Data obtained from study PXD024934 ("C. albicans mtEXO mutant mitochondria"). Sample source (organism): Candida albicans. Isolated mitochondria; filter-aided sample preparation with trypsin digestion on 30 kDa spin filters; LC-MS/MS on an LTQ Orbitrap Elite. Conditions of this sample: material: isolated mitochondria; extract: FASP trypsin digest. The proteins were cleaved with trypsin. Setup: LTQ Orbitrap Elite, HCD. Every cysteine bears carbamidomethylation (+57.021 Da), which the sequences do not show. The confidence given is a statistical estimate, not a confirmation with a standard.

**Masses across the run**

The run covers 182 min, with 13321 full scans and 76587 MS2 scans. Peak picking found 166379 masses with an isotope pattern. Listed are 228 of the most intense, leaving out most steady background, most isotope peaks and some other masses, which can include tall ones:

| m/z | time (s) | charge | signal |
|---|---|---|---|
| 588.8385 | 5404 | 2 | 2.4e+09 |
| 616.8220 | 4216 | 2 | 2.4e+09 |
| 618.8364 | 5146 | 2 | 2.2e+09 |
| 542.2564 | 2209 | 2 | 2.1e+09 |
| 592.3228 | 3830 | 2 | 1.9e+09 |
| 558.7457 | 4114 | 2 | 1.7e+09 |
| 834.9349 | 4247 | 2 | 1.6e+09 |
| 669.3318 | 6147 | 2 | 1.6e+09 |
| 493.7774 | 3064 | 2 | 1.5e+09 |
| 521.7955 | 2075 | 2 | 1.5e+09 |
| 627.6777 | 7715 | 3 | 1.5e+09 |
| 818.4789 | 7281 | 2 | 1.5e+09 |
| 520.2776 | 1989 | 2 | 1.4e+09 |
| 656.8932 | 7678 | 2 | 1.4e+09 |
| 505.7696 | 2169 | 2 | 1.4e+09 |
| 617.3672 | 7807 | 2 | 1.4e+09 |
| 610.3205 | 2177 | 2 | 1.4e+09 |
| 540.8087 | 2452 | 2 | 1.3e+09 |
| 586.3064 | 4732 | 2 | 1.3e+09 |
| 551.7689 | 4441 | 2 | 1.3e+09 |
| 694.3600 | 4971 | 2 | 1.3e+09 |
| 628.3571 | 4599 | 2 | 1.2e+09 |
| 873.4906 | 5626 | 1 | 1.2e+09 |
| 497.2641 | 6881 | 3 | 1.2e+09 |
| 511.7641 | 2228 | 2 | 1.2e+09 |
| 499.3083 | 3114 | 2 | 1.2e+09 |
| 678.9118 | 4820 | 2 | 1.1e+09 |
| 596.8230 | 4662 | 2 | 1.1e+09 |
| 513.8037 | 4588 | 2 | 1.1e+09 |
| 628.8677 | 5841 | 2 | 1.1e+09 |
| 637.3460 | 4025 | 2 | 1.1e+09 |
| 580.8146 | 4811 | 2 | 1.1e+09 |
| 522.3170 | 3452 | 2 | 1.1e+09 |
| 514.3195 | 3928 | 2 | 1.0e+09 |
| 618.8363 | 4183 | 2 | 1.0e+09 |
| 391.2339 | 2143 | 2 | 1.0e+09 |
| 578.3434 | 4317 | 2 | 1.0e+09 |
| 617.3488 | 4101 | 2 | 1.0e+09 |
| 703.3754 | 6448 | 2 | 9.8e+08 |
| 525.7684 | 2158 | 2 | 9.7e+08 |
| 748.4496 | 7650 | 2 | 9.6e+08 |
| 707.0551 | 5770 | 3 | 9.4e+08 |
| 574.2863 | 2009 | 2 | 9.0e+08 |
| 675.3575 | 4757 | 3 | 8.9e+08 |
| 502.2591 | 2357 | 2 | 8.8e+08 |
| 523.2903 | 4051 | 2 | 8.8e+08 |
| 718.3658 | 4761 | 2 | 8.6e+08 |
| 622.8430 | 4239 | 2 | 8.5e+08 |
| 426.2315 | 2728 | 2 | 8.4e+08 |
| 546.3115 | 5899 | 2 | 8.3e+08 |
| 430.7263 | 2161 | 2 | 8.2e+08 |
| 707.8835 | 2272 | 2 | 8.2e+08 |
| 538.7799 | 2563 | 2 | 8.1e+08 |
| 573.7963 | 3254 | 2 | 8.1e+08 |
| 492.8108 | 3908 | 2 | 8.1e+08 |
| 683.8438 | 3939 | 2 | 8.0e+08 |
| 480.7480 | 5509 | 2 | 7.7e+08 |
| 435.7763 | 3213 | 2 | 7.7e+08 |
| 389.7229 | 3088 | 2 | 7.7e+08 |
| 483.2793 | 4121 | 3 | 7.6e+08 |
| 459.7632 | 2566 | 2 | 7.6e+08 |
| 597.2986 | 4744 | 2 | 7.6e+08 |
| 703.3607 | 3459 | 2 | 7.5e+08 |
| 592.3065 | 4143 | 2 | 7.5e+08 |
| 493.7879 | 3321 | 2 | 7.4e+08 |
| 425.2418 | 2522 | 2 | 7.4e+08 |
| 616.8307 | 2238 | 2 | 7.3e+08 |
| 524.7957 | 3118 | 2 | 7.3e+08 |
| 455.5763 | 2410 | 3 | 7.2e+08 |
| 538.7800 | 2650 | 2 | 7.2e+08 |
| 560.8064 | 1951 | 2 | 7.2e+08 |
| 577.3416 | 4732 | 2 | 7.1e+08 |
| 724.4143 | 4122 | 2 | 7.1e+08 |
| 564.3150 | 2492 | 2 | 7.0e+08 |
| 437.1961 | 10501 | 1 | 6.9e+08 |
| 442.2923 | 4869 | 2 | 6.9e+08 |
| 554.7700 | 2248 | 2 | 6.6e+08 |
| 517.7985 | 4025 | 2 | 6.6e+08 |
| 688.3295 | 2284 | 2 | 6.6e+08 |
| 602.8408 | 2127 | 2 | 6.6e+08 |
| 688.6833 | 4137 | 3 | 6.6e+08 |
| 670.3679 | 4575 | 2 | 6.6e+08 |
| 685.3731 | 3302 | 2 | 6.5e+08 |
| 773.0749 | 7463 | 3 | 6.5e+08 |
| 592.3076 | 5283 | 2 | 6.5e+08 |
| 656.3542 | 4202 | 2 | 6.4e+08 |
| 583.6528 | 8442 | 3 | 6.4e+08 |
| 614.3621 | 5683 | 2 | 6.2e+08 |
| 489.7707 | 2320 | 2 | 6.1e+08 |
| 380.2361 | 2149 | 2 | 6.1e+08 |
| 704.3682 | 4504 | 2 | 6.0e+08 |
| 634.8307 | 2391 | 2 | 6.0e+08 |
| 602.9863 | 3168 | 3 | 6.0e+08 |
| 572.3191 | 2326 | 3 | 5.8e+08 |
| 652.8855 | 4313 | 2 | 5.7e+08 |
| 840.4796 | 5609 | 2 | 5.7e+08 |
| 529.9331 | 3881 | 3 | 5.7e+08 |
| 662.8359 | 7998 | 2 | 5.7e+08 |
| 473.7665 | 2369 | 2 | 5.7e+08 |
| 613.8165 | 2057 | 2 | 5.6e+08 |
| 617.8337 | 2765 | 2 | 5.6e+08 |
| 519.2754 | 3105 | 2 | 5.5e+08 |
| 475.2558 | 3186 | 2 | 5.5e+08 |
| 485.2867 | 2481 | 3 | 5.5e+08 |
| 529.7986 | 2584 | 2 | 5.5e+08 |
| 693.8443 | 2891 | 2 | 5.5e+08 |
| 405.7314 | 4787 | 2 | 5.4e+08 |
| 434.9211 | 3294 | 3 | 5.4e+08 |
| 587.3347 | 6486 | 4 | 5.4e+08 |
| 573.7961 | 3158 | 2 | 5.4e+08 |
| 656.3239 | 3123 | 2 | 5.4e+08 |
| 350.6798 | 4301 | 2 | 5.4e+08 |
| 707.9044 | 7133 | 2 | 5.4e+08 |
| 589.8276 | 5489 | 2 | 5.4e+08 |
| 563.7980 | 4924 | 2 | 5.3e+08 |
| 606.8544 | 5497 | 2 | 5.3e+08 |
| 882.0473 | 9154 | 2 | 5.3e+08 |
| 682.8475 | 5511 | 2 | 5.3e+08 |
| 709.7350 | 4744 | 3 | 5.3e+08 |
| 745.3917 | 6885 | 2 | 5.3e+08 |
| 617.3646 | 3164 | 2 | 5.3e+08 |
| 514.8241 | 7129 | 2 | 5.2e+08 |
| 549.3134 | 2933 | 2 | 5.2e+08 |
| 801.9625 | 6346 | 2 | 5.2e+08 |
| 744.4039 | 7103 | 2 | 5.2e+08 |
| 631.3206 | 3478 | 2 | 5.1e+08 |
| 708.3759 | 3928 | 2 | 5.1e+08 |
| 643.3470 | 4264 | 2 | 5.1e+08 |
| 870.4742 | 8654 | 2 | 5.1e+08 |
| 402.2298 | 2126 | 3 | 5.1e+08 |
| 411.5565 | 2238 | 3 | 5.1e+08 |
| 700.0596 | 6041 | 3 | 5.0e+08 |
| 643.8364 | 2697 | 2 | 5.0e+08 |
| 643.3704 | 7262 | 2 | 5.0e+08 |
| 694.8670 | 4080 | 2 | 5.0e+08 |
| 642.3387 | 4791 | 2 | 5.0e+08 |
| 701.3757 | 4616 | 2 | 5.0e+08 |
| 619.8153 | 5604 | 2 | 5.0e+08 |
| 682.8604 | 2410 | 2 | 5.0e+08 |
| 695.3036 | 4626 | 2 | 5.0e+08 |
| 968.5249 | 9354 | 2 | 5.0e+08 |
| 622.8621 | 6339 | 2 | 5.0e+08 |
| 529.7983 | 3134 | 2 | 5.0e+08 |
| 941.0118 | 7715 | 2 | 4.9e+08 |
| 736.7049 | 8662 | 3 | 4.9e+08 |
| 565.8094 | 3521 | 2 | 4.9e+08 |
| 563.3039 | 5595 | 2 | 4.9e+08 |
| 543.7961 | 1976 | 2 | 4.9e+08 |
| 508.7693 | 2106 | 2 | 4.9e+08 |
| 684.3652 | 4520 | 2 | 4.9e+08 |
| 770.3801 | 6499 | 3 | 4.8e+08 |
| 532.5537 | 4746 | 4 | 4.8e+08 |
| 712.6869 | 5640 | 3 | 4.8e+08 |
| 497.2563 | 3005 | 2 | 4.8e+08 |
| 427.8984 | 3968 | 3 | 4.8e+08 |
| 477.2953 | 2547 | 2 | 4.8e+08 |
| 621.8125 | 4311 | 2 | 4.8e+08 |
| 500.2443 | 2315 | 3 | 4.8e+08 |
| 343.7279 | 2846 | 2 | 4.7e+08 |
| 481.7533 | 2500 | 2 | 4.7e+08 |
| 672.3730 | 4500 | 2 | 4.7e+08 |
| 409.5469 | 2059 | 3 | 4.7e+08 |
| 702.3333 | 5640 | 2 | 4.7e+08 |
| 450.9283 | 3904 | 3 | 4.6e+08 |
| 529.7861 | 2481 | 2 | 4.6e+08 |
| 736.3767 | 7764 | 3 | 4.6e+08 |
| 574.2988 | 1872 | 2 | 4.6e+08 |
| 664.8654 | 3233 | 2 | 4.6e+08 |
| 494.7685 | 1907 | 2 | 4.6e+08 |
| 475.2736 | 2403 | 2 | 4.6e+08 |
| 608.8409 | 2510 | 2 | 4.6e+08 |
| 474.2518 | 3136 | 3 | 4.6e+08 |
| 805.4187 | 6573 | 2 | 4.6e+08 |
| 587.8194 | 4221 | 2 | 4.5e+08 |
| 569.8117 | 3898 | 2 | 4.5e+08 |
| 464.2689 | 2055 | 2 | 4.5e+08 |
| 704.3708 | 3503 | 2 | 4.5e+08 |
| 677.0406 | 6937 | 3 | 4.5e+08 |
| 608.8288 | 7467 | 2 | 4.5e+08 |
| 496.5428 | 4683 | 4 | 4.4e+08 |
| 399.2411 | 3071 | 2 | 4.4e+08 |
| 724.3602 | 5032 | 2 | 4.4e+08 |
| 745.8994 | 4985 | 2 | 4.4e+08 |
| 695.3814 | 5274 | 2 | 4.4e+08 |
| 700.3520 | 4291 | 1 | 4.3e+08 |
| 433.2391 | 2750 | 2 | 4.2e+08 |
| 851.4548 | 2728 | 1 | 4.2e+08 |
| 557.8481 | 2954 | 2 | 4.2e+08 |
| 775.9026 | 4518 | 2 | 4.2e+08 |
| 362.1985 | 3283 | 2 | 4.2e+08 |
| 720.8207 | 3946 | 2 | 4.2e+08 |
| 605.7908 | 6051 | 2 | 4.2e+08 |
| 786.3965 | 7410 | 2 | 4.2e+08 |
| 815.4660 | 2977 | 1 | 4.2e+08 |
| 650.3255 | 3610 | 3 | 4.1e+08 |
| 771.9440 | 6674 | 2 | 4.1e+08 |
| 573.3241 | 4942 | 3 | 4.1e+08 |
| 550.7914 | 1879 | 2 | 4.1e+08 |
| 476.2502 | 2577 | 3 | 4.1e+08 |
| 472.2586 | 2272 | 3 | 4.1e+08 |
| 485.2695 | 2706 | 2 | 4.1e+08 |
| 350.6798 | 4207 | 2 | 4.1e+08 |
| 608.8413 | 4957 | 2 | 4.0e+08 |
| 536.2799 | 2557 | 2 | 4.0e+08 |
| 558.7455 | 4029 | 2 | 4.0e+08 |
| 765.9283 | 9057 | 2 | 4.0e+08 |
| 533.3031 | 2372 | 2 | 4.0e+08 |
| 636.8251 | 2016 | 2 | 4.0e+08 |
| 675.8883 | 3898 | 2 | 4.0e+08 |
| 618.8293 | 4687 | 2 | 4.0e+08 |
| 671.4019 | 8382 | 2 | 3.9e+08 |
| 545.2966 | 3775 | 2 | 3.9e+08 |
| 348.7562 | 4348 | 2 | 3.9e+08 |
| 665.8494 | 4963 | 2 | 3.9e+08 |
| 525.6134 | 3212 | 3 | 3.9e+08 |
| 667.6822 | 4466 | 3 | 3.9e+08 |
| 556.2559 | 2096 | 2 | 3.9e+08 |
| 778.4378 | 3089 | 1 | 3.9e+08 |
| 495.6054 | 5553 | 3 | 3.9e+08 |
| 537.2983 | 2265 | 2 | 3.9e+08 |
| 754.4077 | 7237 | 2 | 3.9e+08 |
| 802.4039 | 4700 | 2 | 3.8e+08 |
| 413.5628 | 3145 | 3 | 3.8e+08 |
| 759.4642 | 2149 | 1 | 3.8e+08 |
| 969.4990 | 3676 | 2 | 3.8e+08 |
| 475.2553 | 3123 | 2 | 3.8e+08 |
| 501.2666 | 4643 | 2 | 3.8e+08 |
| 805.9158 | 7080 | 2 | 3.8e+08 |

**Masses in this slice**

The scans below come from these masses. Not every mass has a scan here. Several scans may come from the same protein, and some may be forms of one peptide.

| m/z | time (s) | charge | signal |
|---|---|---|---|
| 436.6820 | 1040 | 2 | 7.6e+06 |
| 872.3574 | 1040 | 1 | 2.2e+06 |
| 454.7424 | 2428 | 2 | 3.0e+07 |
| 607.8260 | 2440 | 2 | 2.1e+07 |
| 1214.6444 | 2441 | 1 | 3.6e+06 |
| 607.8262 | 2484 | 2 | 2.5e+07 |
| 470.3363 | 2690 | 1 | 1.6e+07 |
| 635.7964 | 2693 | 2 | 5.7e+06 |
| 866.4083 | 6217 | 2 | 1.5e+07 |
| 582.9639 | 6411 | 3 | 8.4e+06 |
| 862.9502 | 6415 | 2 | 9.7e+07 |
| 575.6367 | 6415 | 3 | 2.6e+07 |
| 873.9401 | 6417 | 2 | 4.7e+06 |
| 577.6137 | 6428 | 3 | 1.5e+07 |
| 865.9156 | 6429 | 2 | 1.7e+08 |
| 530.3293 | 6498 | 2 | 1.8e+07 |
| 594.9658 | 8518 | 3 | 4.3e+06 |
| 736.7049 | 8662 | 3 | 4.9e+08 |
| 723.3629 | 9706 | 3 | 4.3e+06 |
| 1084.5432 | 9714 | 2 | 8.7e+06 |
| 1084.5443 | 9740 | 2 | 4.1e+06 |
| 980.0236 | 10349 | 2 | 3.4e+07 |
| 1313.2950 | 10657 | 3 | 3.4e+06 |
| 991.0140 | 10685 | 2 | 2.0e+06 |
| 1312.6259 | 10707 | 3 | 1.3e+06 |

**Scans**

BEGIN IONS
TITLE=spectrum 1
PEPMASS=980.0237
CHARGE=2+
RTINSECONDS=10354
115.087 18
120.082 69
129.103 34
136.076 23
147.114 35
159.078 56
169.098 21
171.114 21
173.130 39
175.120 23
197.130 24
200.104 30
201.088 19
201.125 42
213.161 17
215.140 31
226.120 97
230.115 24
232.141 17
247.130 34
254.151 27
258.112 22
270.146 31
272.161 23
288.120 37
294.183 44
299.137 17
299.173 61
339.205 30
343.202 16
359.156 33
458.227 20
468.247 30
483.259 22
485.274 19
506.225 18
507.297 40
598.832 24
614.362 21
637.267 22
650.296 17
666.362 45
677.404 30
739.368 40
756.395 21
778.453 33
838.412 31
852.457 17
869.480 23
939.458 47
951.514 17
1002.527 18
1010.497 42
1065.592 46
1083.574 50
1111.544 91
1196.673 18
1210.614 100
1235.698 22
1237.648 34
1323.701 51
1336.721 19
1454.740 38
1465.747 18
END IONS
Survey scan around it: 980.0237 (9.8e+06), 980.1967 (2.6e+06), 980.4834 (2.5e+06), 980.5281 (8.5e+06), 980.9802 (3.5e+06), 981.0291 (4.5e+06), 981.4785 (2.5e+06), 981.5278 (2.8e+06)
Shortlist:
1. QAVITNELVDIITGASSLD (confidence 0.90)
Protein: ATP synthase subunit gamma (ATP3, A0A1D8PRY3)
Identified fragments: b3 299.173; b10 1083.574; b7-NH3 739.368; y2 247.130; b2 200.104; b8 869.480; b7 756.395; b11 1196.673; y7 650.296; b9-NH3 951.514; b8-NH3 852.457

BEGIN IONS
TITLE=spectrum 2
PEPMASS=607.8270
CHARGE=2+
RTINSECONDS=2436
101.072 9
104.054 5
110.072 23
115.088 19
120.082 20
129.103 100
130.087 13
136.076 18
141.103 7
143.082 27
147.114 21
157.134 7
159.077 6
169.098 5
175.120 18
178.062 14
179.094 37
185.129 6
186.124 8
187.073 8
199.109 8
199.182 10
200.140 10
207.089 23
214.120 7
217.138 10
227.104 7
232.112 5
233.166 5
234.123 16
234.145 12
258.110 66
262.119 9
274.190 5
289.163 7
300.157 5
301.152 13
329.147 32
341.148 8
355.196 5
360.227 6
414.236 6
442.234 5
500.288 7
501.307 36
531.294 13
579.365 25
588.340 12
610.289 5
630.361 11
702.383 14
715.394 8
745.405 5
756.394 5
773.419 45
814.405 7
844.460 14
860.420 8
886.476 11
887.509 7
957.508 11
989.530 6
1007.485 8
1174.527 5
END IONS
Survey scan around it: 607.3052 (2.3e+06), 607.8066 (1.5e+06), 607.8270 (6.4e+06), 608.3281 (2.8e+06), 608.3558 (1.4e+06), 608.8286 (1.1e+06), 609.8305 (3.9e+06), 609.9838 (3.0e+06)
Shortlist:
1. AADAIANSPGLSK (confidence 0.99)
Protein: ATP synthase subunit gamma (ATP3, A0A1D8PRY3)
Identified fragments: y1-H2O 129.103; b3 258.110; y8 773.419; y5 501.307; b4 329.147; b2 143.082; y1 147.114; a2 115.088; y7 702.383; y1-NH3 130.087; a4 301.152; y2 234.145; y6 588.340; a5 414.236; DAI internal 300.157; y8-NH3 756.394; b5 442.234; b7-NH3 610.289

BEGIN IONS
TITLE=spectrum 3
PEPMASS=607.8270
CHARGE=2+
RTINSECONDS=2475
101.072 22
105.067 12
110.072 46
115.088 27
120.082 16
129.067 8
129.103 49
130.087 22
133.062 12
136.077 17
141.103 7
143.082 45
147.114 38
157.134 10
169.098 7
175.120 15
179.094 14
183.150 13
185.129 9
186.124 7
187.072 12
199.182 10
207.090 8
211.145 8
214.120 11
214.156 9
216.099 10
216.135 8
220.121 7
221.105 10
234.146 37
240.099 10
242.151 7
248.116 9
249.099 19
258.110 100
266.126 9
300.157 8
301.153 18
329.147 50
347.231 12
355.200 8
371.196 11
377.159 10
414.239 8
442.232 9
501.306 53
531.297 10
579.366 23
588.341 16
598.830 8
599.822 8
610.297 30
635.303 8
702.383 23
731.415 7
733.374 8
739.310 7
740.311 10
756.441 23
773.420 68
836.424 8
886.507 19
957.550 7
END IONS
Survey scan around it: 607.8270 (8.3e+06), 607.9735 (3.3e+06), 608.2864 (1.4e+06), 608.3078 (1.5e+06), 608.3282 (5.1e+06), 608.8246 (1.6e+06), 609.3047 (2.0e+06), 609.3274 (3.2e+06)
Same precursor as scan 2. Recurring here: scan 2's b4, b5, y1, y2, y5, y6, y7 and y8.
Shortlist:
1. AADAIANSPGLSK (confidence 0.99)
Protein: ATP synthase subunit gamma (ATP3, A0A1D8PRY3)
Identified fragments: b3 258.110; y8 773.420; y5 501.306; b4 329.147; y1-H2O 129.103; b2 143.082; y1 147.114; y2 234.146; a2 115.088; y7 702.383; y1-NH3 130.087; y9 886.507; a4 301.153; y6 588.341; AD internal 187.072; y3 347.231; ADAI internal 371.196; b3-H2O 240.099; AI-CO internal 157.134; AI internal 185.129; b5 442.232; a5 414.239; SPGL internal 355.200; DAI internal 300.157; y2-H2O 216.135; y10 957.550

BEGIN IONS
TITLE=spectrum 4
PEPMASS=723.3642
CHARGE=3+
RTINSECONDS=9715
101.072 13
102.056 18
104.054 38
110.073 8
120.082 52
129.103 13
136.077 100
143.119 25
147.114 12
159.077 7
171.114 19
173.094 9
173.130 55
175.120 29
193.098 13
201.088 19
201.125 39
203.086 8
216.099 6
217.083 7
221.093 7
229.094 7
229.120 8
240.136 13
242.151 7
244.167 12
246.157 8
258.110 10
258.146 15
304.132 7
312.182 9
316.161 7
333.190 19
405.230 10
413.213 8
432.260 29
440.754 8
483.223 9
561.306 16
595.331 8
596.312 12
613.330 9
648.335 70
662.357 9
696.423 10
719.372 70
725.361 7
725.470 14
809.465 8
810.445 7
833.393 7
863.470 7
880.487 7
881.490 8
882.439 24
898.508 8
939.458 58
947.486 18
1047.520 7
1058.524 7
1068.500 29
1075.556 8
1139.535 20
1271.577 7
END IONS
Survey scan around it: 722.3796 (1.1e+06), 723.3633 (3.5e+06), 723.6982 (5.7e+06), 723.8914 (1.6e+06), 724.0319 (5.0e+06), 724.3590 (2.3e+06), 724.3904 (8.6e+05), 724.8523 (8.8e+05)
Shortlist:
1. SLANNLLTAMAEGYASEVSAR (confidence 0.99)
Protein: ATP synthase subunit gamma (ATP3, A0A1D8PRY3)
Identified fragments: immonium Y 136.077; y7 719.372; y6 648.335; y9 939.458; a2 173.130; b2 201.125; immonium M 104.054; y4 432.260; y10 1068.500; y1 175.120; y8 882.439; y11 1139.535; y3 333.190; AE internal 201.088; immonium E 102.056; y5 561.306; VSA internal 258.146; GY-CO internal 193.098; VSA-H2O internal 240.136; a3 244.167; b6-NH3 596.312; AEG internal 258.110; TA internal 173.094; b6 613.330; b5-NH3 483.223; y2 246.157; b9-NH3 881.490; EV internal 229.120; b9 898.508; b8-H2O 809.465; b6-H2O 595.331; AM internal 203.086; b9-H2O 880.487; SE internal 217.083; b8-NH3 810.445; AS internal 159.077; y3-NH3 316.161; GY internal 221.093; TAM internal 304.132; NN internal 229.094

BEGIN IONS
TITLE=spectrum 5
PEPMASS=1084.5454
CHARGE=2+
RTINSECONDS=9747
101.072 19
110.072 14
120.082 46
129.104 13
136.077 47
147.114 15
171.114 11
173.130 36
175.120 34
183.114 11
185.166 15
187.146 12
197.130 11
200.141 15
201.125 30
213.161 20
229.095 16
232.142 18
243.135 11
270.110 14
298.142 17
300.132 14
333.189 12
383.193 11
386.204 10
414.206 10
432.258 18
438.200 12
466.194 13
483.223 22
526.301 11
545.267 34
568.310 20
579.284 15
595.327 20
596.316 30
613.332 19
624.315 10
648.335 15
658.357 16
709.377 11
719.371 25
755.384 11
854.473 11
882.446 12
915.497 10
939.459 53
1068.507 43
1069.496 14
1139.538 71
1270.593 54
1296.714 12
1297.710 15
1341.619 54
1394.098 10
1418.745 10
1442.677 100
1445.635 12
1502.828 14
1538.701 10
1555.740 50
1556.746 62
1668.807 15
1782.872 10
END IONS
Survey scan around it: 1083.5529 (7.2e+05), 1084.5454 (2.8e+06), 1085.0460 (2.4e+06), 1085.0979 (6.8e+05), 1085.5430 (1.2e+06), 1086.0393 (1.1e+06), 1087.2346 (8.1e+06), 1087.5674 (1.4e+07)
Same neutral mass as scan 4, at another charge. Recurring here: scan 4's y3, y4, y6, y7, y8, y9, y10 and y11.
Shortlist:
1. SLANNLLTAMAEGYASEVSAR (confidence 0.99)
Protein: ATP synthase subunit gamma (ATP3, A0A1D8PRY3)
Identified fragments: y14 1442.677; y11 1139.538; y15 isotope 1556.746; y13 1341.619; y12 1270.593; y9 939.459; y15 1555.740; immonium Y 136.077; y10 1068.507; a2 173.130; y1 175.120; b2 201.125; b6-NH3 596.316; y7 719.371; b5-NH3 483.223; b6-H2O 595.327; b6 613.332; y4 432.258; NN internal 229.095; y6 648.335; y16 1668.807; ANN internal 300.132; y8 882.446; y3 333.189; b2-H2O 183.114; y15-NH3 1538.701; b4 386.204; y17 1782.872

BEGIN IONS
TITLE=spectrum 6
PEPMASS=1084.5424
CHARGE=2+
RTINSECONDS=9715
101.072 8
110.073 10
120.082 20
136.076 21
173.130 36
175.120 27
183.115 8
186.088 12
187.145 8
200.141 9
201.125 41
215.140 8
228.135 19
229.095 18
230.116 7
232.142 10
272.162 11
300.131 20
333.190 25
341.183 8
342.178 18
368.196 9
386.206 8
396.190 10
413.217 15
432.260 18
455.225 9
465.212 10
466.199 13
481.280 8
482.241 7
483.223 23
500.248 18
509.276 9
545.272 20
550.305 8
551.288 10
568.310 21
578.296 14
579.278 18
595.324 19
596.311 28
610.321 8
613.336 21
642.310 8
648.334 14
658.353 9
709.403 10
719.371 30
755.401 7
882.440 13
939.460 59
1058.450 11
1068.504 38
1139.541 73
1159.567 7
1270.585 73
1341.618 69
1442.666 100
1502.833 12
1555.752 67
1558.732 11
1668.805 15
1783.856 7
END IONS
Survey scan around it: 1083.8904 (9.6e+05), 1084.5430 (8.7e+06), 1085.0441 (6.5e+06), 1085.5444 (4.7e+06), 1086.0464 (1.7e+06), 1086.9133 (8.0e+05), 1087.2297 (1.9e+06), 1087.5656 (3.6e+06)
Same neutral mass as scan 4, at another charge and at about the same time. Recurring here: that scan's y3, y4, y6, y7, y8, y9, y10 and y11.
Shortlist:
1. SLANNLLTAMAEGYASEVSAR (confidence 0.99)
Protein: ATP synthase subunit gamma (ATP3, A0A1D8PRY3)
Identified fragments: y14 1442.666; y11 1139.541; y12 1270.585; y13 1341.618; y15 1555.752; y9 939.460; b2 201.125; y10 1068.504; a2 173.130; y7 719.371; b6-NH3 596.311; y1 175.120; y3 333.190; b5-NH3 483.223; b6 613.336; immonium Y 136.076; ANN internal 300.131; b6-H2O 595.324; NL internal 228.135; b5 500.248; NN internal 229.095; NNL internal 342.178; y4 432.260; LANN internal 413.217; y6 648.334; y8 882.440; AN internal 186.088; b3 272.162; NL-CO internal 200.141; b4-H2O 368.196; LT-CO internal 187.145; LT internal 215.140; b4 386.206; b2-H2O 183.115; b5-H2O 482.241

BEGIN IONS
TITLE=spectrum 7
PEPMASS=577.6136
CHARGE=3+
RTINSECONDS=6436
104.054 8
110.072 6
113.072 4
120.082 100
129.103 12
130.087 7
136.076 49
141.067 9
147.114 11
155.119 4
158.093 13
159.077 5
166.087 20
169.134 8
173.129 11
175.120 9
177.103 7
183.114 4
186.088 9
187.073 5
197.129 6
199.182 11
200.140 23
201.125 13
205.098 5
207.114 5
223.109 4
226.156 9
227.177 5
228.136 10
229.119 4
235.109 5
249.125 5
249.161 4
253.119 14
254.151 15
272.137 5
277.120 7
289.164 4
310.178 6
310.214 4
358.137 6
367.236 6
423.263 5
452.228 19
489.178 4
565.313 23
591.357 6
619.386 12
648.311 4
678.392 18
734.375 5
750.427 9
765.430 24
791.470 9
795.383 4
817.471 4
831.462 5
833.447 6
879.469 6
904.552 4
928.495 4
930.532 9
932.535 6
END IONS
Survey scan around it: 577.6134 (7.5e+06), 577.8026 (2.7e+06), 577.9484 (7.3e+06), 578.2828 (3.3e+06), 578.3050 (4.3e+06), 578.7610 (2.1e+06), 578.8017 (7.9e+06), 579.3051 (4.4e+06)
Shortlist:
1. NAGDMINSYSILYNR (confidence 0.99)
Protein: ATP synthase subunit gamma (ATP3, A0A1D8PRY3)
Identified fragments: immonium Y 136.076; y6 765.430; y4 565.313; y3 452.228; y5 678.392; a2 158.093; b2 186.088; y1 175.120; immonium M 104.054; b4 358.137; y2-NH3 272.137; y7 928.495; y2 289.164; b5 489.178

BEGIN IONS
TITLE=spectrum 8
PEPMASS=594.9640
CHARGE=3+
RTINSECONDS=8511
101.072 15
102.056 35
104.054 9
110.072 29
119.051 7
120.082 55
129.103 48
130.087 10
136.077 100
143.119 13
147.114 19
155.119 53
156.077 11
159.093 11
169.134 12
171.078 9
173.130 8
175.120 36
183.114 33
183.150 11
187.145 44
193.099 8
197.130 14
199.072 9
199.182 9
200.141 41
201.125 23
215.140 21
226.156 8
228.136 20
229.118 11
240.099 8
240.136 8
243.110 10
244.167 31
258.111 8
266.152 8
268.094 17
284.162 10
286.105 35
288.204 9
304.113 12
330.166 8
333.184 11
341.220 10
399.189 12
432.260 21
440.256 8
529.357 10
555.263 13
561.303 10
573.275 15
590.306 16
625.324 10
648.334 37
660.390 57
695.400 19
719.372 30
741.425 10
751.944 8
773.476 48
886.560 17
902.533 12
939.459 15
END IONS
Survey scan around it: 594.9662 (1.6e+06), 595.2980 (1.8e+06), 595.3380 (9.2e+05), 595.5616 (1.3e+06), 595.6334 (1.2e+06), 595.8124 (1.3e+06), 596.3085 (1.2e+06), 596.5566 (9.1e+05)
Compared with scan 6, the neutral mass is about 385.20 Da lighter. The peaks in common include scan 6's y1, y4, y6, y7 and y9. Moved by the same mass: scan 6's b6 to 228.136 (b2 here).
Shortlist:
1. NLLTAMAEGYASEVSAR (confidence 0.99)
Protein: ATP synthase subunit gamma (ATP3, A0A1D8PRY3)
Identified fragments: immonium Y 136.077; a2 200.141; y6 648.334; y1 175.120; immonium E 102.056; y7 719.372; y4 432.260; b2 228.136; y9 939.459; y5 561.303; b3 341.220; immonium M 104.054; AEG internal 258.111; AEG-H2O internal 240.099

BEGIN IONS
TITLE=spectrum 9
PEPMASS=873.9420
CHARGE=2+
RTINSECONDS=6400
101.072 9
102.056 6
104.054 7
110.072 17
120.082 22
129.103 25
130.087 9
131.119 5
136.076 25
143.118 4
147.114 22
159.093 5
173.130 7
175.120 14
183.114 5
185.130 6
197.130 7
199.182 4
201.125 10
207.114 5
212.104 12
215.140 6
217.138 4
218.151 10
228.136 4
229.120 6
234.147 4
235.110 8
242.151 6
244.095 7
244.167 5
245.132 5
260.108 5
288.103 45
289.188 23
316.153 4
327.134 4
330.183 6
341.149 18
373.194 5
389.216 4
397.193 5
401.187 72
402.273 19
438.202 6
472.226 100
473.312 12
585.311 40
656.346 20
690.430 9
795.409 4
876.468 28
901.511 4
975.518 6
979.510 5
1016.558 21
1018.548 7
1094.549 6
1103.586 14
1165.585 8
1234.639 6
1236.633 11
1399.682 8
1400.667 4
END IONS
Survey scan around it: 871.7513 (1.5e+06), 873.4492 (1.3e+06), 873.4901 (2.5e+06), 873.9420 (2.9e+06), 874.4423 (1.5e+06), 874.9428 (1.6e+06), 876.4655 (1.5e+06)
Shortlist: none found

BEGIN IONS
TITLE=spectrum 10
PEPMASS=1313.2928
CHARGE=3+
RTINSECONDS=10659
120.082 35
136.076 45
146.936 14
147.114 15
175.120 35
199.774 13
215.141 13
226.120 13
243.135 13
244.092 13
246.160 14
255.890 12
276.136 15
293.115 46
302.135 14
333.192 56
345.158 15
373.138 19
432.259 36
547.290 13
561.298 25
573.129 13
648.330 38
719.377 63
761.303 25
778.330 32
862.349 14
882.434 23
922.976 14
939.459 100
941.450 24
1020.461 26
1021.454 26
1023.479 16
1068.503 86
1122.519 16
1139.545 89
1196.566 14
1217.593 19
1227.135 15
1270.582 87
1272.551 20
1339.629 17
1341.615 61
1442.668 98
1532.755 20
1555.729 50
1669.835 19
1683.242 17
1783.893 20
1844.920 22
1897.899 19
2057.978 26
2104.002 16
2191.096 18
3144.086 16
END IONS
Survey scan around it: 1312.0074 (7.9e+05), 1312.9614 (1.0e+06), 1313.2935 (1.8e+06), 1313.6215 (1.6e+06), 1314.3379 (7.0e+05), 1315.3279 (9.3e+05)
Shortlist:
1. YELENEEITSDVAQFSLANN[+0.9840]LLTAMAEGYASEVSAR with an M+1 precursor (confidence 0.45)
2. YELENEEITSDVAQFSLAN[+0.9840]NLLTAMAEGYASEVSAR with an M+1 precursor (confidence 0.35)
3. YELENEEITSDVAQFSLANNLLTAMAEGYASEVSAR with an M+2 precursor (confidence 0.05)
A deamidated peptide is hard to tell from a heavier isotope of the unmodified one.
Protein: ATP synthase subunit gamma (ATP3, A0A1D8PRY3)
Identified fragments, taking the likeliest candidate: y9 939.459; y14 1442.668; y11 1139.545; y12 1270.582; y10 1068.503; y7 719.377; y13 1341.615; y3 333.192; y15 1555.729; b2 293.115; immonium Y 136.076; y6 648.330; y4 432.259; y1 175.120; immonium F 120.082; b6 778.330; b8 1020.461; b6-NH3 761.303; y5 561.298; y8 882.434; y17 1783.893; ENE internal 373.138; y18 1897.899; y11-NH3 1122.519; QF internal 276.136; y2 246.160; SDV internal 302.135; EL internal 243.135; IT internal 215.141; EN internal 244.092

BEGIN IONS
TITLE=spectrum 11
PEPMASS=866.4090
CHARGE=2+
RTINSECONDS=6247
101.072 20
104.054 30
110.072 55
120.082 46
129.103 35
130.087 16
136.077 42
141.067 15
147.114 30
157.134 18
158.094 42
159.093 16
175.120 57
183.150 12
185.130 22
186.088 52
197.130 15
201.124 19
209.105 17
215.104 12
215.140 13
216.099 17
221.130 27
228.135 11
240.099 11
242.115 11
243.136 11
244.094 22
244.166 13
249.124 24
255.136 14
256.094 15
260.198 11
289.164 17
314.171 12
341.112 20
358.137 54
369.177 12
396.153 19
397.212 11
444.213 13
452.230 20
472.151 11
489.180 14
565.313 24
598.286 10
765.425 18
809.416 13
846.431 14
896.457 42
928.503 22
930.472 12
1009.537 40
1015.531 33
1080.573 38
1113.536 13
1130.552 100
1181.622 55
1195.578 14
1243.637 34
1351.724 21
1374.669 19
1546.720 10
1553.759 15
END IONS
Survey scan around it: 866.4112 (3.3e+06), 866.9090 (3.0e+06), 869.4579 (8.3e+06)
Relative to scan 7, this peptide measures about 0.98 Da heavier. Shared peaks include that scan's b4, b5, y1, y2, y3, y4, y6 and y7.
Shortlist:
1. NAGDMIN[+0.9840]SYSILYNR (confidence 0.99)
Protein: ATP synthase subunit gamma (ATP3, A0A1D8PRY3)
Identified fragments: y9 1130.552; y1 175.120; b4 358.137; b2 186.088; immonium Y 136.077; a2 158.094; y10 1243.637; y8 1015.531; immonium M 104.054; y4 565.313; y7 928.503; AGD internal 244.094; b4-NH3 341.112; y3 452.230; SI internal 201.124; y11 1374.669; y6 765.425; y2 289.164; b5 489.180; y9-NH3 1113.536; b5-NH3 472.151; y13 1546.720

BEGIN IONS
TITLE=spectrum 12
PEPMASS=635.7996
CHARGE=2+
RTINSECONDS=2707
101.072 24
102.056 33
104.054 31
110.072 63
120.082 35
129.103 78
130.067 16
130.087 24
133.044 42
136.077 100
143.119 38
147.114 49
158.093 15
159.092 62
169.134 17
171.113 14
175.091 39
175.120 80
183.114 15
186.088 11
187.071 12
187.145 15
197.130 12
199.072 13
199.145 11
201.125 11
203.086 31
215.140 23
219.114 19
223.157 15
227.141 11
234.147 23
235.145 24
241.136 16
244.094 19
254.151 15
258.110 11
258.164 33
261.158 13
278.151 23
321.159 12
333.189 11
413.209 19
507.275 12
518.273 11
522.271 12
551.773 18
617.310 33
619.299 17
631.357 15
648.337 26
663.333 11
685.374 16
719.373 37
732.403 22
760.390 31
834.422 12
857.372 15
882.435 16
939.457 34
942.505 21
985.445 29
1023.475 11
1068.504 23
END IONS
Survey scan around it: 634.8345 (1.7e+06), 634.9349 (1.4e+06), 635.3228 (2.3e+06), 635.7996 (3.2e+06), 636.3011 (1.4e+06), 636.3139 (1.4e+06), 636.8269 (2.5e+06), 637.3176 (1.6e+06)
Compared with scan 8, this peptide measures about 512.29 Da lighter. The peaks in common include scan 8's y1, y6, y7 and y9.
Shortlist:
1. MAEGYASEVSAR (confidence 0.90)
Protein: ATP synthase subunit gamma (ATP3, A0A1D8PRY3)
Identified fragments: immonium Y 136.077; y1 175.120; a2 175.091; y7 719.373; y9 939.457; immonium E 102.056; immonium M 104.054; b2 203.086; y6 648.337; y10 1068.504; y8 882.435; y1-NH3 158.093; AEG internal 258.110; y3 333.189

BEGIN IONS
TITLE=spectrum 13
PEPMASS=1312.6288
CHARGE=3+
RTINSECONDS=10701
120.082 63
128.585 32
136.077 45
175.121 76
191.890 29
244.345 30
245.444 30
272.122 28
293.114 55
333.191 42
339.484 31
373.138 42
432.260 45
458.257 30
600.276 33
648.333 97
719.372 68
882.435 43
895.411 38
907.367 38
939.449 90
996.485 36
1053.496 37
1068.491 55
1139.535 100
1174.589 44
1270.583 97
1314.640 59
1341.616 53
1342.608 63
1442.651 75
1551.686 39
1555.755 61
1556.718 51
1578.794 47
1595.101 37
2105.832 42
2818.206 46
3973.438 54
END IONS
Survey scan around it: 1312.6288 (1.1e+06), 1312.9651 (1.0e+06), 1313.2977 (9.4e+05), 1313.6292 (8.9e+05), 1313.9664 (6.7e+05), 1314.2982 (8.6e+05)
Against scan 5, the neutral mass is about 1767.79 Da heavier. Recurring here: scan 5's y8, y9, y10, y11, y12, y13, y14 and y15.
Shortlist:
1. YELENEEITSDVAQFSLANNLLTAMAEGYASEVSAR (confidence 0.90)
Protein: ATP synthase subunit gamma (ATP3, A0A1D8PRY3)
Identified fragments: y11 1139.535; y12 1270.583; y6 648.333; y9 939.449; y1 175.121; y14 1442.651; y7 719.372; y13 isotope 1342.608; immonium F 120.082; y15 1555.755; b2 293.114; y10 1068.491; y13 1341.616; immonium Y 136.077; y4 432.260; y8 882.435; ENE internal 373.138; y3 333.191; b7 907.367

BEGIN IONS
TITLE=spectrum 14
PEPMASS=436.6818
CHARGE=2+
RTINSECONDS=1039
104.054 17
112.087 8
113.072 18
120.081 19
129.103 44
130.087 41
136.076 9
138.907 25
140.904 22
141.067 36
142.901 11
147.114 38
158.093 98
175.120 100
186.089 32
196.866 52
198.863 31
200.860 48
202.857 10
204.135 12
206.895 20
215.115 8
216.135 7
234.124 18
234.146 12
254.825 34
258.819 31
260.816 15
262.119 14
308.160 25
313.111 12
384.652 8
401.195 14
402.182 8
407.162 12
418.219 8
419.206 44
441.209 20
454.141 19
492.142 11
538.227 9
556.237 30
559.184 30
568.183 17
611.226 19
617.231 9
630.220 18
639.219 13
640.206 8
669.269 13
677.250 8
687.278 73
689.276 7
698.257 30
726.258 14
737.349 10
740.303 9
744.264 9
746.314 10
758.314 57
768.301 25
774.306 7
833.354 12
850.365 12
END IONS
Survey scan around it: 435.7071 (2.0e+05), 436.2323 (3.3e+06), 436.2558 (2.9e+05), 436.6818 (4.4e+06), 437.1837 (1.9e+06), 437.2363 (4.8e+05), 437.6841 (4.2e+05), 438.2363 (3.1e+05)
Shortlist:
1. NAMDNASK + a sodium ion in place of a proton (+21.982 Da) (site open) (confidence 0.90)
Protein: ATP synthase subunit gamma (ATP3, A0A1D8PRY3)
Identified fragments: a2 158.093; y6 687.278; y7 758.314; y1-H2O 129.103; y1-NH3 130.087; y1 147.114; b2 186.089; a7 698.257; y5 556.237; a6 611.226; b4 454.141; b5 568.183; immonium M 104.054; b7 726.258; b6 639.219; y6-H2O 669.269; y2 234.146; y5-H2O 538.227; y7-H2O 740.303; y2-H2O 216.135

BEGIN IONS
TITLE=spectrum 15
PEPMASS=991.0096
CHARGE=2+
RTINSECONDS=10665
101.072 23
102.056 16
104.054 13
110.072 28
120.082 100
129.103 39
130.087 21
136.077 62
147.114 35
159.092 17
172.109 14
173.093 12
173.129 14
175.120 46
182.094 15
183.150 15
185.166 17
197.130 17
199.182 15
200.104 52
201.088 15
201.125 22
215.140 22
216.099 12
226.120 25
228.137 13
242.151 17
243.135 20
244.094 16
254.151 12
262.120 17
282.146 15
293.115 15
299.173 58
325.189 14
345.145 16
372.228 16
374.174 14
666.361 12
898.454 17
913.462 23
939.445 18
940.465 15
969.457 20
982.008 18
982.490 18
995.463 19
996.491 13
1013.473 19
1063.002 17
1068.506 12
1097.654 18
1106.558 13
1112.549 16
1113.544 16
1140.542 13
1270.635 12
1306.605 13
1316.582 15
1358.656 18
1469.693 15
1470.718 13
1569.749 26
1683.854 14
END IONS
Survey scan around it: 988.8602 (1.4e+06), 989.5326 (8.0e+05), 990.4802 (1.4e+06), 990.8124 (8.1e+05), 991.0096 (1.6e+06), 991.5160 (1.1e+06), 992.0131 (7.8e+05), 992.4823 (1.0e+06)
Shortlist:
1. QAVITNELVDIITGASSLD, carrying a sodium ion in place of a proton (+21.982 Da) at an undetermined site (confidence 0.35)
2. something else (confidence 0.65)
Protein: ATP synthase subunit gamma (ATP3, A0A1D8PRY3), if the peptide is right
Identified fragments: b3 299.173; b2 200.104; a1 101.072; y10 1013.473; y10-H2O 995.463; precursor-H2O^2 982.008; y9 898.454; y11 isotope 1113.544; immonium E 102.056; y11 1112.549; b2-H2O 182.094; b3-NH3 282.146; a2 172.109; GAS internal 216.099

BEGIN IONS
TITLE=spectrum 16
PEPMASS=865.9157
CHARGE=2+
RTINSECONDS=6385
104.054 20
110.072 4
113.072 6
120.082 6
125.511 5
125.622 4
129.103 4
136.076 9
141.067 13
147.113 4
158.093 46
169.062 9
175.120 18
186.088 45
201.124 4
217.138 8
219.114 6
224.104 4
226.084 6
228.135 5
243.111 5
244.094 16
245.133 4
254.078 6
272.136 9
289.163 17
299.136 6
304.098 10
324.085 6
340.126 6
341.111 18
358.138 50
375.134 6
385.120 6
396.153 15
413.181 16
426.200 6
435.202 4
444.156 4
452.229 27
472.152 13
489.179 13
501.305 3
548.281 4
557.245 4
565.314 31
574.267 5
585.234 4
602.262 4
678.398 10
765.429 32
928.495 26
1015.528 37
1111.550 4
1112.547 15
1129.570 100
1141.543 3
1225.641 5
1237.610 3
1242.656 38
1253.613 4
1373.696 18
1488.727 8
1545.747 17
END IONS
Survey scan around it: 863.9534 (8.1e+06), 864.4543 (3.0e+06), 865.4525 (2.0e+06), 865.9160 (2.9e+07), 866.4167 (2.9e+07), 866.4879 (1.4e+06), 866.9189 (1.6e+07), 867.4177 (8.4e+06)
The same neutral mass as scan 7, at another charge. Shared peaks include that scan's b5, y1, y2, y3, y4, y5, y6 and y7.
Shortlist:
1. NAGDMINSYSILYNR (confidence 0.99)
Protein: ATP synthase subunit gamma (ATP3, A0A1D8PRY3)
Identified fragments: y9 1129.570; b4 358.138; a2 158.093; b2 186.088; y10 1242.656; y8 1015.528; y6 765.429; y4 565.314; y3 452.229; y7 928.495; immonium M 104.054; b4-NH3 341.111; y11 1373.696; y1 175.120; y13 1545.747; y2 289.163; AGD internal 244.094; y9-NH3 1112.547; b5 489.179; b5-NH3 472.152; y5 678.398; GDM internal 304.098; immonium Y 136.076; b2-NH3 169.062; y2-NH3 272.136; y12 1488.727; MI-CO internal 217.138; b4-H2O 340.126; b3-NH3 226.084; AGDM internal 375.134; b3 243.111; a6 574.267; IN internal 228.135; y4-NH3 548.281; b6 602.262; y3-NH3 435.202; y9-H2O 1111.550; b6-NH3 585.234; SI internal 201.124; MI internal 245.133

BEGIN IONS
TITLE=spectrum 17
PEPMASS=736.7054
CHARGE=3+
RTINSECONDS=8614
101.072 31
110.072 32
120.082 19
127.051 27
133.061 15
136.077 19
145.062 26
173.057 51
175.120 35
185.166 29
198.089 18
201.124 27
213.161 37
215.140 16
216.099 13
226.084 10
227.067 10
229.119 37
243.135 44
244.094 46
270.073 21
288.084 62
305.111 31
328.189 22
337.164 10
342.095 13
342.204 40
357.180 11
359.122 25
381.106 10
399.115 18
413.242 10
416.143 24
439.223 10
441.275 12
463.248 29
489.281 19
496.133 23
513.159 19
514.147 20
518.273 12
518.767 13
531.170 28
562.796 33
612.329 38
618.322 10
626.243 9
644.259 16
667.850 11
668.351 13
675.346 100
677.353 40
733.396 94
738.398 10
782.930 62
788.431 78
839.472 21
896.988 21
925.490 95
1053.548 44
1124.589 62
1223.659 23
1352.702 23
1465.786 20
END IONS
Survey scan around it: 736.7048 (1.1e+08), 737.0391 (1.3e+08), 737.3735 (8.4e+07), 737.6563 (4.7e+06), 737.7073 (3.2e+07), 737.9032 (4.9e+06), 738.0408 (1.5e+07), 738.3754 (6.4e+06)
Shortlist: unassigned

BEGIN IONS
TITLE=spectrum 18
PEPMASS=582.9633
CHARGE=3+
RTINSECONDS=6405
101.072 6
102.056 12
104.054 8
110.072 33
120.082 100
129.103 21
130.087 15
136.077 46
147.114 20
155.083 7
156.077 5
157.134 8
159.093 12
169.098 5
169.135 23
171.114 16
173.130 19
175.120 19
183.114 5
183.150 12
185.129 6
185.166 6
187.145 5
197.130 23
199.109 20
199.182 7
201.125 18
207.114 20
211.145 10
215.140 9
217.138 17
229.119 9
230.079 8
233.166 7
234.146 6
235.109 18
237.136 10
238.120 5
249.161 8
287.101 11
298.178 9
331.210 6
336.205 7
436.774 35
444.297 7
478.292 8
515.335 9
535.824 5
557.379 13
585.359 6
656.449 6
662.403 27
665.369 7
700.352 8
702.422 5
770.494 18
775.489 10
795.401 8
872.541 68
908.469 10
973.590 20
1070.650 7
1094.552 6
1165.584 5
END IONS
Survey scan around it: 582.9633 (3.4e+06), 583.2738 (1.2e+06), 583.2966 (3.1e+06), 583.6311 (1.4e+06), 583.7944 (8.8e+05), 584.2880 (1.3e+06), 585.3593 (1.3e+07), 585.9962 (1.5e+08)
Shortlist: no reliable match

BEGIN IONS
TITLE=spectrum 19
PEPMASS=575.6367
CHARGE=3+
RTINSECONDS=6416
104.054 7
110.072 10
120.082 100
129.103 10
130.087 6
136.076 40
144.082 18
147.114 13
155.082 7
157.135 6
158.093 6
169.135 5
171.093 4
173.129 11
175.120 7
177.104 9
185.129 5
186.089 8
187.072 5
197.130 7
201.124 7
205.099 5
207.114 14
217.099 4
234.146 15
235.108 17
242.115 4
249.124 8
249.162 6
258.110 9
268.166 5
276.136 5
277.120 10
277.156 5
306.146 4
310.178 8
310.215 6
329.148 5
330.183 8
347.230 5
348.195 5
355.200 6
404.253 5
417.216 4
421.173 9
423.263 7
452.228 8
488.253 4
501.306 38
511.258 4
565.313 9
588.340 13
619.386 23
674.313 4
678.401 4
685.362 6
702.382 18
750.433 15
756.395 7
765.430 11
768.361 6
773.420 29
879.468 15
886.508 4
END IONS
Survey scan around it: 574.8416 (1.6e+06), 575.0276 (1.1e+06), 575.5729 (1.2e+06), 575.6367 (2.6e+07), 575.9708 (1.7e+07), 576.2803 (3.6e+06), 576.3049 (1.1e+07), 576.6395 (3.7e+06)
Against scan 2, the neutral mass is about 510.25 Da heavier. The peaks in common include that scan's y1, y2, y5, y6, y7 and y8. Moved by the same mass: that scan's b3 to 768.361 (b7 here).
Shortlist:
1. FSIYAADAIANSPGLSK (confidence 0.99)
Protein: ATP synthase subunit gamma (ATP3, A0A1D8PRY3)
Identified fragments: immonium F 120.082; immonium Y 136.076; y5 501.306; y8 773.420; y7 702.382; b2 235.108; y2 234.146; a2 207.114; y1 147.114; y6 588.340; SI-CO internal 173.129; y1-H2O 129.103; AAD internal 258.110; YAAD internal 421.173; AN internal 186.089; b3-H2O 330.183; PG internal 155.082; SI internal 201.124; y8-NH3 756.395; b7 768.361; y1-NH3 130.087; IY-CO internal 249.162; AI-CO internal 157.135; SPGL internal 355.200; AN-CO internal 158.093; y7-NH3 685.362; PGL internal 268.166; y4 404.253; AD internal 187.072; AADA internal 329.148; y3 347.230; b3 348.195; AI internal 185.129; IY internal 277.156; YAA internal 306.146; SPG internal 242.115; y9 886.508; b2-H2O 217.099; b4 511.258

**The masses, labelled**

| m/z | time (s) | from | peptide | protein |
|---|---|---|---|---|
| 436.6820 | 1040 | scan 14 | NAMDNASK plus a sodium ion in place of a proton (+21.982 Da), site not determined | ATP3 |
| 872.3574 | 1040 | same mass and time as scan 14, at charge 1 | NAMDNASK and a sodium ion in place of a proton (+21.982 Da), position not fixed by the fragments | ATP3 |
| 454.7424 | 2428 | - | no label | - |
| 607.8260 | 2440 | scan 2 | AADAIANSPGLSK | ATP3 |
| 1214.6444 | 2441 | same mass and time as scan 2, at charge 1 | AADAIANSPGLSK | ATP3 |
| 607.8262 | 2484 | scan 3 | AADAIANSPGLSK | ATP3 |
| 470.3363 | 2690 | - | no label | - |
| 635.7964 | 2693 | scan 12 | MAEGYASEVSAR | ATP3 |
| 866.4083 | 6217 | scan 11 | NAGDMIN[+0.9840]SYSILYNR | ATP3 |
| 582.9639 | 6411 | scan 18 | no label | - |
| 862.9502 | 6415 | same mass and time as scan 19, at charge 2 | FSIYAADAIANSPGLSK | ATP3 |
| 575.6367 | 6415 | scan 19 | FSIYAADAIANSPGLSK | ATP3 |
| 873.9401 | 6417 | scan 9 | no label | - |
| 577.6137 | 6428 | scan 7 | NAGDMINSYSILYNR | ATP3 |
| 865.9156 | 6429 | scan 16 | NAGDMINSYSILYNR | ATP3 |
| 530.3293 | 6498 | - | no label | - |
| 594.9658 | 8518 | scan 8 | NLLTAMAEGYASEVSAR | ATP3 |
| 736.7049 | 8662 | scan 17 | no label | - |
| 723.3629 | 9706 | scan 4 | SLANNLLTAMAEGYASEVSAR | ATP3 |
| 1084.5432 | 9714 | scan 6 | SLANNLLTAMAEGYASEVSAR | ATP3 |
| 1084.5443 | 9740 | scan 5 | SLANNLLTAMAEGYASEVSAR | ATP3 |
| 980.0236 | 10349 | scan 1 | QAVITNELVDIITGASSLD | ATP3 |
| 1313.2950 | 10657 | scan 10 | YELENEEITSDVAQFSLANN[+0.9840]LLTAMAEGYASEVSAR with an M+1 precursor (uncertain) | ATP3 |
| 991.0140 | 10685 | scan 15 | QAVITNELVDIITGASSLD, carrying a sodium ion in place of a proton (+21.982 Da) at an undetermined site (only a guess) | ATP3, if the peptide is right |
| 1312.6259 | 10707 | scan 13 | YELENEEITSDVAQFSLANNLLTAMAEGYASEVSAR | ATP3 |

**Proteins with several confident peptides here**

- Scans 1, 2, 3, 4, 5, 6, 7, 8, 10, 11, 12, 13, 14, 16 and 19: 9 peptides of ATP synthase subunit gamma (ATP3, A0A1D8PRY3). These scans cover residues 197-249, 251-273 and 276-294 of its 294 residues. Scan 15 may belong here too.